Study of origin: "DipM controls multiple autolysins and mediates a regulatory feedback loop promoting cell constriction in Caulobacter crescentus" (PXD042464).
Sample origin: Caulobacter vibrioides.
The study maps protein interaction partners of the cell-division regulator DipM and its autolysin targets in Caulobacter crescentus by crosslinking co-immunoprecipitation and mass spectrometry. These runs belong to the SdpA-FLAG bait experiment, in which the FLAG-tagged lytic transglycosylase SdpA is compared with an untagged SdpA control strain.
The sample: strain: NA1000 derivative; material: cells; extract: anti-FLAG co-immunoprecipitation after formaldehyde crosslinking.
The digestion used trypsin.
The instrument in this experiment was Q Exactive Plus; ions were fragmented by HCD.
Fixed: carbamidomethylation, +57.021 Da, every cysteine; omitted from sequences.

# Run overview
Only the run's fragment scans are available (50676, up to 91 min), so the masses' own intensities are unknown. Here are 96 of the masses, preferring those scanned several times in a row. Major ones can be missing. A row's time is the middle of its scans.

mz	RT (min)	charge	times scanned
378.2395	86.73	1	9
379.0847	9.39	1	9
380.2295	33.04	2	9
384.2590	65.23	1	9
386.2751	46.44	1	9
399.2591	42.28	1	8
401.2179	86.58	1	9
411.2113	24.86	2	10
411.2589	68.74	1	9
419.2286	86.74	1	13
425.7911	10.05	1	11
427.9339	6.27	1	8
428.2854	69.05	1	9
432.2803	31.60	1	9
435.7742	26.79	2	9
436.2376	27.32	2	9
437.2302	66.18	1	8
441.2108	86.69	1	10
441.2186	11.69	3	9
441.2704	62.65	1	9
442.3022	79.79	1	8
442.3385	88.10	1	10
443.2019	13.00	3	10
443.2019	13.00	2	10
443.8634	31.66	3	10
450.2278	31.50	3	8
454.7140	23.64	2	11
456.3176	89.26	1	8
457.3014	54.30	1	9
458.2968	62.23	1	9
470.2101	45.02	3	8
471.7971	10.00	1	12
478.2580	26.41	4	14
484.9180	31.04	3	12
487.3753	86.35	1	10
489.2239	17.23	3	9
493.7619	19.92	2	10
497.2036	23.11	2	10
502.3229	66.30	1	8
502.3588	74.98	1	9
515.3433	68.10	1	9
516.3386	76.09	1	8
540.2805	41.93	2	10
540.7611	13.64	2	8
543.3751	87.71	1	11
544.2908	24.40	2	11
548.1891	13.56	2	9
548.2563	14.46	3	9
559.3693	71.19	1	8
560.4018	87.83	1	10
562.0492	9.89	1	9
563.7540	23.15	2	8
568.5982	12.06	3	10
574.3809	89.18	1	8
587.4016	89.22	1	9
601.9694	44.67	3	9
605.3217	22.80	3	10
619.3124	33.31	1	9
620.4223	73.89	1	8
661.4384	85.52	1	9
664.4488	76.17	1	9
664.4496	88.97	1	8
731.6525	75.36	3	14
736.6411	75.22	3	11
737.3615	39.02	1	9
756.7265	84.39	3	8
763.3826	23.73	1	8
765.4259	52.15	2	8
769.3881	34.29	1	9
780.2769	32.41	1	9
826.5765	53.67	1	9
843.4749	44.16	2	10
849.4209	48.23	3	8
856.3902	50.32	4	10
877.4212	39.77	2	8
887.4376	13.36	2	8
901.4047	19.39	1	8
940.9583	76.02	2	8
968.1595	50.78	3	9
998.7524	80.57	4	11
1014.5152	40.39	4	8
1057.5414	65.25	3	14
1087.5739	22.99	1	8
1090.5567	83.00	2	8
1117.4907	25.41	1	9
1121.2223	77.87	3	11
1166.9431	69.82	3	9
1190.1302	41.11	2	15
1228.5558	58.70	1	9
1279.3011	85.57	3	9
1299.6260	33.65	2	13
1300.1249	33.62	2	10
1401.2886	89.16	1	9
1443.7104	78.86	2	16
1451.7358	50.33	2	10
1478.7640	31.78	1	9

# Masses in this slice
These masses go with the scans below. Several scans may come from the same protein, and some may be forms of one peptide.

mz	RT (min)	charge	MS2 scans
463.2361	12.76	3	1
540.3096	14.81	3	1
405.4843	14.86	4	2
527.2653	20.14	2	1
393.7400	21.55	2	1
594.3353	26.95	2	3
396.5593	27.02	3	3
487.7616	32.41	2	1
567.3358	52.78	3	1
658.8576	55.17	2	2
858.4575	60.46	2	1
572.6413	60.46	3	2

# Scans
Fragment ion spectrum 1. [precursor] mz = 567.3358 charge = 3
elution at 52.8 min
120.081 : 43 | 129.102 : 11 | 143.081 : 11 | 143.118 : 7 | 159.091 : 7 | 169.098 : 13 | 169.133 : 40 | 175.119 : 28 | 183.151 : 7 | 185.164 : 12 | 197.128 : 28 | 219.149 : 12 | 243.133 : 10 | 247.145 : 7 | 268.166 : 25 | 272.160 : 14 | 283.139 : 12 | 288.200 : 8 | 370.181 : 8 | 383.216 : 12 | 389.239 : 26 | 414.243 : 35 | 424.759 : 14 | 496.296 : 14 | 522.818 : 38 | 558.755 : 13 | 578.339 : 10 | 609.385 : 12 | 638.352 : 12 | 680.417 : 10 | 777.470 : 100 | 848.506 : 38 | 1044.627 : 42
Peak labels:
* 175.12 = y1 +R
* 383.22 = y3 +AH
* 496.30 = y4 +L
* 609.39 = y5 +L
* 680.42 = y6 +A
* 777.47 = y7 +P
* 389.24 = y7++
* 848.51 = y8 +A
* 424.76 = y8++
* 1044.63 = y10 +PV
* 522.82 = y10++
* 143.08 = b2 +AA
* 578.34 = y11-H2O++
* 283.14 = b4-H2O
* 638.35 = b7-H2O
* 169.10 = int AP
* 169.13 = int PV-CO
* 197.13 = int PV
* 243.13 = int LE
* 268.17 = int PVA
* 272.16 = int TGL
Likeliest peptide: AATGLLEPVAPALLAHR (prob. 0.99)
Source protein: 3-deoxy-D-manno-octulosonic acid transferase (CCNA_00304, A0A0H3C6H2)

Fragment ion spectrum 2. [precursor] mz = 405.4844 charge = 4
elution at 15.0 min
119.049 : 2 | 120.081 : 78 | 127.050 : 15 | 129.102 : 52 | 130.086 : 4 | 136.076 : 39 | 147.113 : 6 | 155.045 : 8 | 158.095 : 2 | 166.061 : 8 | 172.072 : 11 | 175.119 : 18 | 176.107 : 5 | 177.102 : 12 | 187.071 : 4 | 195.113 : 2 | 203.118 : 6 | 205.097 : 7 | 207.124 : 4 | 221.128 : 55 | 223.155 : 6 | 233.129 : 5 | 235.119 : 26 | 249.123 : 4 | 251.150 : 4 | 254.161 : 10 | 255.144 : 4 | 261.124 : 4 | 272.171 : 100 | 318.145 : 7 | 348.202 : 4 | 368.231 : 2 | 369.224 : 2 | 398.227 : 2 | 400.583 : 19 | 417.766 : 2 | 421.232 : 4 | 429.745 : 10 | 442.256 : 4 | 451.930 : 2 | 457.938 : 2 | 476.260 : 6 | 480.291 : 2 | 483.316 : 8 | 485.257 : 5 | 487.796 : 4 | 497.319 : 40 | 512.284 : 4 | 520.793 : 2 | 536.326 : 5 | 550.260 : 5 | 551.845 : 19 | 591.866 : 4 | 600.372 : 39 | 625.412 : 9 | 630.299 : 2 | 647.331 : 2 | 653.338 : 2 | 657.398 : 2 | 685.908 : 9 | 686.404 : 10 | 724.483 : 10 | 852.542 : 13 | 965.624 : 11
Peak labels:
* 147.11 = y1 +K
* 497.32 = y4 +PRP
* 625.41 = y5 +K
* 724.48 = y6 +V
* 852.54 = y7 +Q
* 965.62 = y8 +I
* 483.32 = y8++
* 551.85 = y9++ +H
* 368.23 = y9+++
* 600.37 = y10++ +P
* 400.58 = y10+++
* 657.40 = y11++ +N
* 685.91 = y12++ +G
* 249.12 = b2 +TF
* 129.10 = y1-H2O
* 130.09 = y1-NH3
* 480.29 = y4-NH3
* 221.13 = a2
* 172.07 = int GN
* 177.10 = int FG-CO
* 205.10 = int FG
* 207.12 = int PH-CO
* 223.16 = int HI-CO
* 235.12 = int PH
* 251.15 = int HI
* 254.16 = int PR
* 348.20 = int PHI
* 476.26 = int PHIQ
* 120.08 = immonium F
* 686.40 = y12++ iso1
Likeliest peptide: TFGNPHIQVKPRPK (prob. 0.99)
Source protein: DUF3126 domain-containing protein (CCNA_02732, A0A0H3C9V5)

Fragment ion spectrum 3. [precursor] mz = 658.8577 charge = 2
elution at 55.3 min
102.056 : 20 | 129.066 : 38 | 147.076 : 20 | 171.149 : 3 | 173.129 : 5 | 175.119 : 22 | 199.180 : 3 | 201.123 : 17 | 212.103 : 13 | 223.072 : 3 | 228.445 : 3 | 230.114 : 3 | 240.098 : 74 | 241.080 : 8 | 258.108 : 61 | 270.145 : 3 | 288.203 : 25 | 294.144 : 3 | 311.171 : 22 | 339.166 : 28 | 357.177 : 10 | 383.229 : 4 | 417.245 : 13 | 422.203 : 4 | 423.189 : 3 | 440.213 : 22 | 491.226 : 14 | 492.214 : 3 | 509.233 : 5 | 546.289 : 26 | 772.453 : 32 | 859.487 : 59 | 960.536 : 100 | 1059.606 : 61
Peak labels:
* 175.12 = y1 +R
* 288.20 = y2 +L
* 417.25 = y3 +E
* 546.29 = y4 +E
* 772.45 = y6 +IL
* 859.49 = y7 +S
* 960.54 = y8 +T
* 1059.61 = y9 +V
* 258.11 = b2 +EQ
* 357.18 = b3 +V
* 240.10 = b2-H2O
* 241.08 = b2-NH3
* 339.17 = b3-H2O
* 440.21 = b4-H2O
* 102.06 = a1
* 230.11 = a2
* 173.13 = int VT-CO
* 201.12 = int VT
Likeliest peptide: EQVTSILEELR (prob. 0.99)
Source protein: Lipopolysaccharide export system ATP-binding protein LptB (CCNA_03714, A0A0H3CCX7)

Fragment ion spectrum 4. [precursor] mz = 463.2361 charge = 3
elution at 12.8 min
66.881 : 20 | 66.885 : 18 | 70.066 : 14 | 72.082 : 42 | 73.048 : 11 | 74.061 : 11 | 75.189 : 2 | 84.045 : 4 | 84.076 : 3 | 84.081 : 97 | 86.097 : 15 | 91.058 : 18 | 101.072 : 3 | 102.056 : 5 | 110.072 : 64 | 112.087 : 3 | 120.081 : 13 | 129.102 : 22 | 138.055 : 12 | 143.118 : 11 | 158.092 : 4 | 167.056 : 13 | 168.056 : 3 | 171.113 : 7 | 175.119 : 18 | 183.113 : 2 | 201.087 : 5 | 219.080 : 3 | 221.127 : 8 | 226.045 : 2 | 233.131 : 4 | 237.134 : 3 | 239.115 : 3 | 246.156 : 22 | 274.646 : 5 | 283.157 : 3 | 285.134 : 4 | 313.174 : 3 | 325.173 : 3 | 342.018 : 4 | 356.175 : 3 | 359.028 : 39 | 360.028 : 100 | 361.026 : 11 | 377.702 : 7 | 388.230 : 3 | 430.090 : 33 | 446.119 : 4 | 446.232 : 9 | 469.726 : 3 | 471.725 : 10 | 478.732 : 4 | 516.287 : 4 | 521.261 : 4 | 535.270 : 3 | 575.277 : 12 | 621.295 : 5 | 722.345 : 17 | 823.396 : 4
Peak labels:
* 175.12 = y1 +R
* 246.16 = y2 +A
* 446.23 = y4 +AE
* 575.28 = y5 +E
* 722.35 = y6 +F
* 823.40 = y7 +T
* 283.16 = b5++
* 158.09 = y1-NH3
* 471.73 = y8-H2O++
* 521.26 = y9-H2O++
* 621.30 = y11-H2O++
* 183.11 = b2-NH3
* 274.65 = b5-NH3++
* 325.17 = b6-NH3++
* 72.08 = immonium V
* 74.06 = immonium T
* 84.05 = immonium E-H2O
* 84.08 = immonium K-NH3
* 102.06 = immonium E
* 110.07 = immonium H
* 112.09 = immonium R-NH3
* 120.08 = immonium F
Likeliest peptide: KAEVHTFEAEAR (prob. 0.99)
Source protein: DUF2188 domain-containing protein (CCNA_03224, A0A0H3CCM5)

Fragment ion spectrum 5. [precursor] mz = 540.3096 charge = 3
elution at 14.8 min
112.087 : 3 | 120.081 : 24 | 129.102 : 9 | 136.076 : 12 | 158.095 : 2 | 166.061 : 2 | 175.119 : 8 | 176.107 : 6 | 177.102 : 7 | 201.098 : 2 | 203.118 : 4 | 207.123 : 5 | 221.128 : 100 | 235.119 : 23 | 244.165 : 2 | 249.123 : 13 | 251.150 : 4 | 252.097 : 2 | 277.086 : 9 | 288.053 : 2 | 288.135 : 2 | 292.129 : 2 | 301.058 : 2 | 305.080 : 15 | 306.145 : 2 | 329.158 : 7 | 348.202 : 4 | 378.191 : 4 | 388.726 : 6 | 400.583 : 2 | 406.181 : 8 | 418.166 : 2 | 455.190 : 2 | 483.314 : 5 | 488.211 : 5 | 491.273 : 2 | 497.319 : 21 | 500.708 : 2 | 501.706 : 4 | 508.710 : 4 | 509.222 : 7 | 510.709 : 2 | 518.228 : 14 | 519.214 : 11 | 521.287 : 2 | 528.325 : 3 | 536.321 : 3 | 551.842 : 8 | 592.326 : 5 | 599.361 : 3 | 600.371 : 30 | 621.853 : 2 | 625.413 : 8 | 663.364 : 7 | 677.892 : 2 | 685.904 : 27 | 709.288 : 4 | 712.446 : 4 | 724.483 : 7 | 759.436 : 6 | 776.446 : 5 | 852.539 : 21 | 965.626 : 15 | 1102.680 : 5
The same neutral mass as scan 2, in a different charge state and at about the same time. Recurring here: scan 2's y5, y6, y7, y8, y8++, y9++, y10++ and y12++.
Peak labels:
* 244.17 = y2 +PK
* 497.32 = y4 +PR
* 625.41 = y5 +K
* 724.48 = y6 +V
* 852.54 = y7 +Q
* 965.63 = y8 +I
* 483.31 = y8++
* 1102.68 = y9 +H
* 551.84 = y9++
* 600.37 = y10++ +P
* 685.90 = y12++ +GN
* 759.44 = y13++ +F
* 249.12 = b2 +TF
* 306.15 = b3 +G
* 129.10 = y1-H2O
* 288.14 = b3-H2O
* 221.13 = a2
* 207.12 = int PH-CO
* 235.12 = int PH
* 251.15 = int HI
* 348.20 = int PHI
* 406.18 = int GNPH
* 112.09 = immonium R-NH3
* 120.08 = immonium F
Likeliest peptide: TFGNPHIQVKPRPK (prob. 0.99)
Source protein: DUF3126 domain-containing protein (CCNA_02732, A0A0H3C9V5)

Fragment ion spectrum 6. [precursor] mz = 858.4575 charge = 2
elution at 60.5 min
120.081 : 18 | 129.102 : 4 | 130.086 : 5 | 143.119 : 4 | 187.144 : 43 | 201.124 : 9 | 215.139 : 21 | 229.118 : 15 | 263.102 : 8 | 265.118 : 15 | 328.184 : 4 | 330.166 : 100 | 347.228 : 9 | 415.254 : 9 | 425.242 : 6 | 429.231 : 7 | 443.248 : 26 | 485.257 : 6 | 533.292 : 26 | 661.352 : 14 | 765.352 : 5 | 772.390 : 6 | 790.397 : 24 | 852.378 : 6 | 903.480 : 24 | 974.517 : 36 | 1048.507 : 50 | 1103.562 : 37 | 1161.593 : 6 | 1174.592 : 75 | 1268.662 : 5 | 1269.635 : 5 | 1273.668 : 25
Peak labels:
* 347.23 = y3 +TVK
* 533.29 = y5 +GE
* 661.35 = y6 +Q
* 790.40 = y7 +E
* 903.48 = y8 +L
* 974.52 = y9 +A
* 1103.56 = y10 +E
* 1174.59 = y11 +A
* 1273.67 = y12 +V
* 215.14 = b2 +TL
* 330.17 = b3 +D
* 443.25 = b4 +L
* 129.10 = y1-H2O
* 130.09 = y1-NH3
* 772.39 = y7-H2O
* 425.24 = b4-H2O
* 187.14 = a2
* 415.25 = a4
* 201.12 = int TV
* 229.12 = int LD
* 328.18 = int DLV
Likeliest peptide: TLDLVAEALEQGETVK (prob. 0.99)
Source protein: Integration host factor subunit alpha (ihfA, B8H546)

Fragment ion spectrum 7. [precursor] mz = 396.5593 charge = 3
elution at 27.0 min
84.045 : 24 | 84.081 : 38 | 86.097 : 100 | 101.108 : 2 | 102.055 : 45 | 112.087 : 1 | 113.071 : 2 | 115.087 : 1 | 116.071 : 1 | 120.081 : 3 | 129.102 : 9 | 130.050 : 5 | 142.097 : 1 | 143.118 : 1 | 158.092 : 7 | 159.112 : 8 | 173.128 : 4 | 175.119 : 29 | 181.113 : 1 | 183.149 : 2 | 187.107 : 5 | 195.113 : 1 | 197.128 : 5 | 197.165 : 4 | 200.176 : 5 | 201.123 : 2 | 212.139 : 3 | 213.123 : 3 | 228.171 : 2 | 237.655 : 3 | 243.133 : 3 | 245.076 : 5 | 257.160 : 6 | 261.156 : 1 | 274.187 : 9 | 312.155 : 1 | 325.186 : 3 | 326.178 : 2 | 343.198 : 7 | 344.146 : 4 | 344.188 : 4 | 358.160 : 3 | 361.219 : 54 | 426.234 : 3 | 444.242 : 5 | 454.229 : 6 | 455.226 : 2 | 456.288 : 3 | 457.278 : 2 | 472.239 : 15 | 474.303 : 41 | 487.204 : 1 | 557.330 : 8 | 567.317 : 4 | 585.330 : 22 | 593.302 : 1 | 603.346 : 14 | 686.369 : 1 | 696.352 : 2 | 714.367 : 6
Peak labels:
* 175.12 = y1 +R
* 274.19 = y2 +V
* 361.22 = y3 +S
* 181.11 = y3++
* 474.30 = y4 +L
* 237.66 = y4++
* 603.35 = y5 +E
* 228.17 = b2 +KV
* 343.20 = b3 +D
* 472.24 = b4 +E
* 585.33 = b5 +L
* 714.37 = b6 +E
* 158.09 = y1-NH3
* 257.16 = y2-NH3
* 456.29 = y4-H2O
* 457.28 = y4-NH3
* 325.19 = b3-H2O
* 454.23 = b4-H2O
* 567.32 = b5-H2O
* 696.35 = b6-H2O
* 101.11 = a1
* 200.18 = a2
* 444.24 = a4
* 557.33 = a5
* 686.37 = a6
* 159.11 = int SV-CO
* 173.13 = int LS-CO
* 187.11 = int SV
* 201.12 = int LS
* 243.13 = int EL
* 245.08 = int DE
* 344.15 = int VDE
* 358.16 = int DEL
* 487.20 = int DELE
* 84.05 = immonium E-H2O
* 84.08 = immonium K-NH3
* 86.10 = immonium L/I
* 102.06 = immonium E
* 112.09 = immonium R-NH3
Likeliest peptide: KVDELELSVR (prob. 0.99)
Source protein: DNA-directed RNA polymerase subunit alpha (rpoA, B8H4F8)

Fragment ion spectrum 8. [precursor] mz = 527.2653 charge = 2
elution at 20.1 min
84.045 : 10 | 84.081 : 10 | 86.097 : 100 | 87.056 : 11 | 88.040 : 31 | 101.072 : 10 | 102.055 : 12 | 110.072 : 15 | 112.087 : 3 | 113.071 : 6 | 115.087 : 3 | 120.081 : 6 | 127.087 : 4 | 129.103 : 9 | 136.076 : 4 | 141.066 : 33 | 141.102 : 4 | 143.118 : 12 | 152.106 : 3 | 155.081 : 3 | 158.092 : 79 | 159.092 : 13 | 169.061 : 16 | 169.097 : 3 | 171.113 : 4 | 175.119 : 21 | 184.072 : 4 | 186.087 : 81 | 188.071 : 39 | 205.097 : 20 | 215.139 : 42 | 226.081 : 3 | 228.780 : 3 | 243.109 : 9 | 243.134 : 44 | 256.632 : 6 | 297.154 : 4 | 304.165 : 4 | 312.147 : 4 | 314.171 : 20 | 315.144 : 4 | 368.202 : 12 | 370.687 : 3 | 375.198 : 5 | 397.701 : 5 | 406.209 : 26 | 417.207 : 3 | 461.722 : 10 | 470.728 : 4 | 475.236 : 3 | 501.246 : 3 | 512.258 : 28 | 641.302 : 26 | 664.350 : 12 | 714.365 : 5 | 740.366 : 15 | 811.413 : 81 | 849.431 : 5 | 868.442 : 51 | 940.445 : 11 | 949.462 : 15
Peak labels:
* 175.12 = y1 +R
* 375.20 = y3 +AE
* 512.26 = y4 +H
* 256.63 = y4++
* 641.30 = y5 +E
* 740.37 = y6 +V
* 370.69 = y6++
* 406.21 = y7++ +A
* 940.45 = y8 +E
* 470.73 = y8++
* 243.13 = b2 +LE
* 314.17 = b3 +A
* 158.09 = y1-NH3
* 312.15 = y5-H2O++
* 461.72 = y8-H2O++
* 215.14 = a2
* 143.12 = int AV-CO
* 171.11 = int AV
* 84.05 = immonium E-H2O
* 86.10 = immonium L/I
* 102.06 = immonium E
* 110.07 = immonium H
* 112.09 = immonium R-NH3
Likeliest peptide: LEAVEHAER (prob. 0.90)
Source protein: DUF883 domain-containing protein (CCNA_03674, A0A0H3CC69)

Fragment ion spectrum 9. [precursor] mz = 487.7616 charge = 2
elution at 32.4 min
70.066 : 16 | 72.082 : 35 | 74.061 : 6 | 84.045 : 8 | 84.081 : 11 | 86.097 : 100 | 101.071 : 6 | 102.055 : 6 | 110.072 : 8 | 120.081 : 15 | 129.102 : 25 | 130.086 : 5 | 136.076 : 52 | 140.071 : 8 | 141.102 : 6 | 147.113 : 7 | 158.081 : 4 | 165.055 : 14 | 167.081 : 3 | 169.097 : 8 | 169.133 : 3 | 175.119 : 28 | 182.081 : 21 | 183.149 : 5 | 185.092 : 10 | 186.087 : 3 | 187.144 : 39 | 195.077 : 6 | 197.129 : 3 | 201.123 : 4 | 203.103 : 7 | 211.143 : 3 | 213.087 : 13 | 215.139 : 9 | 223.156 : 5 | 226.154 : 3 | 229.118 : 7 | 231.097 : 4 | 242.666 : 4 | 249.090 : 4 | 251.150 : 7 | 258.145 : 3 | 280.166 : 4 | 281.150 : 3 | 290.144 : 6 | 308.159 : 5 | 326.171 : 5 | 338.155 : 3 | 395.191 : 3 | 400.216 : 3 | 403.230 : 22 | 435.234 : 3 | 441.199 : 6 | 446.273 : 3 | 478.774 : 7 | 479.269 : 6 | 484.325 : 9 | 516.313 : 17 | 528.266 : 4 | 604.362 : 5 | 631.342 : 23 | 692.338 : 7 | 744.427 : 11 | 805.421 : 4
Peak labels:
* 175.12 = y1 +R
* 290.14 = y2 +D
* 403.23 = y3 +I
* 516.31 = y4 +I
* 631.34 = y5 +D
* 744.43 = y6 +L
* 231.10 = b2 +ET
* 213.09 = b2-H2O
* 326.17 = b3-H2O
* 441.20 = b4-H2O
* 102.06 = a1
* 203.10 = a2
* 74.06 = immonium T
* 84.05 = immonium E-H2O
* 86.10 = immonium L/I
Likeliest peptide: ETLDIIDR (prob. 0.99)
Source protein: Lipopolysaccharide export system ATP-binding protein LptB (CCNA_03714, A0A0H3CCX7)

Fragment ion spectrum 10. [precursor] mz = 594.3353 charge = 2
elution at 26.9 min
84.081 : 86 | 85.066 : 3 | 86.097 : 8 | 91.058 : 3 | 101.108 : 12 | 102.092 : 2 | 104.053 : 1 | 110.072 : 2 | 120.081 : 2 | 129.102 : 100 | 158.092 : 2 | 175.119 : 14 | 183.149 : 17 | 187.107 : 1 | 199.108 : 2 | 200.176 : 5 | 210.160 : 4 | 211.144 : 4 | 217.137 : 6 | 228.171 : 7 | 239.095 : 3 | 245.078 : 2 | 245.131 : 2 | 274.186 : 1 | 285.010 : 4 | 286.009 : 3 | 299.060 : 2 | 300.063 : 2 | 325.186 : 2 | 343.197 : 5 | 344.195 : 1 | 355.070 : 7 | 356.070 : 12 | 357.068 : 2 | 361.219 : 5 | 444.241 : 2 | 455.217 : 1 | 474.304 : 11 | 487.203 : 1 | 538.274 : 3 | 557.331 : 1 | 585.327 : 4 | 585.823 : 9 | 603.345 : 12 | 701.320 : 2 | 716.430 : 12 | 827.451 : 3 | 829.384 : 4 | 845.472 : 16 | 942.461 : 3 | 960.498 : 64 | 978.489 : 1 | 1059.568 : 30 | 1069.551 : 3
The same neutral mass as scan 7, in a different charge state and at about the same time. Recurring here: that scan's b2, b3, b5, y1, y2, y3, y4 and y5.
Peak labels:
* 175.12 = y1 +R
* 274.19 = y2 +V
* 361.22 = y3 +S
* 474.30 = y4 +L
* 603.35 = y5 +E
* 716.43 = y6 +L
* 845.47 = y7 +E
* 960.50 = y8 +D
* 1059.57 = y9 +V
* 228.17 = b2 +KV
* 343.20 = b3 +D
* 585.33 = b5 +EL
* 827.45 = b7 +EL
* 158.09 = y1-NH3
* 344.20 = y3-NH3
* 210.16 = b2-H2O
* 211.14 = b2-NH3
* 325.19 = b3-H2O
* 455.22 = b4-NH3
* 101.11 = a1
* 200.18 = a2
* 557.33 = a5
* 585.82 = parent-NH3++
* 187.11 = int SV
* 245.08 = int DE
* 487.20 = int DELE
* 84.08 = immonium K-NH3
* 86.10 = immonium L/I
Likeliest peptide: KVDELELSVR (prob. 0.99)
Source protein: DNA-directed RNA polymerase subunit alpha (rpoA, B8H4F8)

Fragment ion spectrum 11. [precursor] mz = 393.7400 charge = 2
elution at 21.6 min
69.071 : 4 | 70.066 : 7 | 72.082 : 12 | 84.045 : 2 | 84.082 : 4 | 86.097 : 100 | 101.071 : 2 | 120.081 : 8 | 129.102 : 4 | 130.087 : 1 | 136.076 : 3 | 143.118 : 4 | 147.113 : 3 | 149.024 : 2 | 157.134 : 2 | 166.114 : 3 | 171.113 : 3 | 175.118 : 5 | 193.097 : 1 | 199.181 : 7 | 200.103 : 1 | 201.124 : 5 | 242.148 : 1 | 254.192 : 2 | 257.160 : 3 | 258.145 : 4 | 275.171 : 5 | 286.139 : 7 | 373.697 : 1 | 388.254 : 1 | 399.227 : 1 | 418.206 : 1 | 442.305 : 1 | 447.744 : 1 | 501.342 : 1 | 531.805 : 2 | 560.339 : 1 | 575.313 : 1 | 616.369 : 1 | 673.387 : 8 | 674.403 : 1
Peak labels:
* 147.11 = y1 +K
* 275.17 = y2 +Q
* 388.25 = y3 +I
* 501.34 = y4 +L
* 616.37 = y5 +D
* 673.39 = y6 +G
* 171.11 = b2 +IG
* 286.14 = b3 +D
* 399.23 = b4 +L
* 129.10 = y1-H2O
* 130.09 = y1-NH3
* 257.16 = y2-H2O
* 143.12 = a2
* 258.15 = a3
* 242.15 = int IQ
* 84.05 = immonium Q-NH3
* 84.08 = immonium K-NH3
* 86.10 = immonium L/I
* 101.07 = immonium Q
Likeliest peptide: IGDLIQK (prob. 0.99)
Source protein: DNA-directed RNA polymerase subunit alpha (rpoA, B8H4F8)

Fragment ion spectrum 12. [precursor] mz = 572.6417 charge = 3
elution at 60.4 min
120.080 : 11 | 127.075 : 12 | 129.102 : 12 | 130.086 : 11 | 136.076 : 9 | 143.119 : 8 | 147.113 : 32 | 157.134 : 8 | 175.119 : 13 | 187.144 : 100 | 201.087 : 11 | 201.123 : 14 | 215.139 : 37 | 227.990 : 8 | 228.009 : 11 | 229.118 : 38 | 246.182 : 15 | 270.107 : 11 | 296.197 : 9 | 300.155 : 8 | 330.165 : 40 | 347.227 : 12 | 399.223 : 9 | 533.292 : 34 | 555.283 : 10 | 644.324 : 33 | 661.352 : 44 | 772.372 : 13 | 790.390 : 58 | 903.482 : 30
The same neutral mass as scan 6, at another charge and at about the same time. Recurring here: scan 6's b2, b3, y3, y5, y6, y7 and y8.
Peak labels:
* 147.11 = y1 +K
* 246.18 = y2 +V
* 347.23 = y3 +T
* 533.29 = y5 +GE
* 661.35 = y6 +Q
* 790.39 = y7 +E
* 903.48 = y8 +L
* 215.14 = b2 +TL
* 330.17 = b3 +D
* 129.10 = y1-H2O
* 130.09 = y1-NH3
* 644.32 = y6-NH3
* 187.14 = a2
* 201.09 = int AE
* 201.12 = int TV
* 229.12 = int LD
* 300.16 = int VAE
* 399.22 = int DLVA
Likeliest peptide: TLDLVAEALEQGETVK (prob. 0.99)
Source protein: Integration host factor subunit alpha (ihfA, B8H546)

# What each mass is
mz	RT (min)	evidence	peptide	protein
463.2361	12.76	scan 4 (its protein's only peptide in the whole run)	KAEVHTFEAEAR	DUF2188 domain-containing protein (A0A0H3CCM5) (rests on one peptide)
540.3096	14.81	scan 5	TFGNPHIQVKPRPK	DUF3126 domain-containing protein (A0A0H3C9V5)
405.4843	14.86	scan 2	TFGNPHIQVKPRPK	DUF3126 domain-containing protein (A0A0H3C9V5)
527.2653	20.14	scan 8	LEAVEHAER	DUF883 domain-containing protein (A0A0H3CC69)
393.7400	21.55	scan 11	IGDLIQK	rpoA
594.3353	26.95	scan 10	KVDELELSVR	rpoA
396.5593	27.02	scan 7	KVDELELSVR	rpoA
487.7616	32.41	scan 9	ETLDIIDR	Lipopolysaccharide export system ATP-binding protein LptB (A0A0H3CCX7)
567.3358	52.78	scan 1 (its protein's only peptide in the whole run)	AATGLLEPVAPALLAHR	3-deoxy-D-manno-octulosonic acid transferase (A0A0H3C6H2) (rests on one peptide)
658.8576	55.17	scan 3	EQVTSILEELR	Lipopolysaccharide export system ATP-binding protein LptB (A0A0H3CCX7)
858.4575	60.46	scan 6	TLDLVAEALEQGETVK	ihfA
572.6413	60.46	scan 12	TLDLVAEALEQGETVK	ihfA

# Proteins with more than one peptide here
- Scans 3 and 9: 2 peptides of Lipopolysaccharide export system ATP-binding protein LptB (CCNA_03714, A0A0H3CCX7). These scans cover residues 122-132 and 205-212 of its 252 residues.
- Scans 7, 10 and 11: 2 peptides of DNA-directed RNA polymerase subunit alpha (rpoA, B8H4F8). These scans cover residues 257-266 and 279-285 of its 338 residues.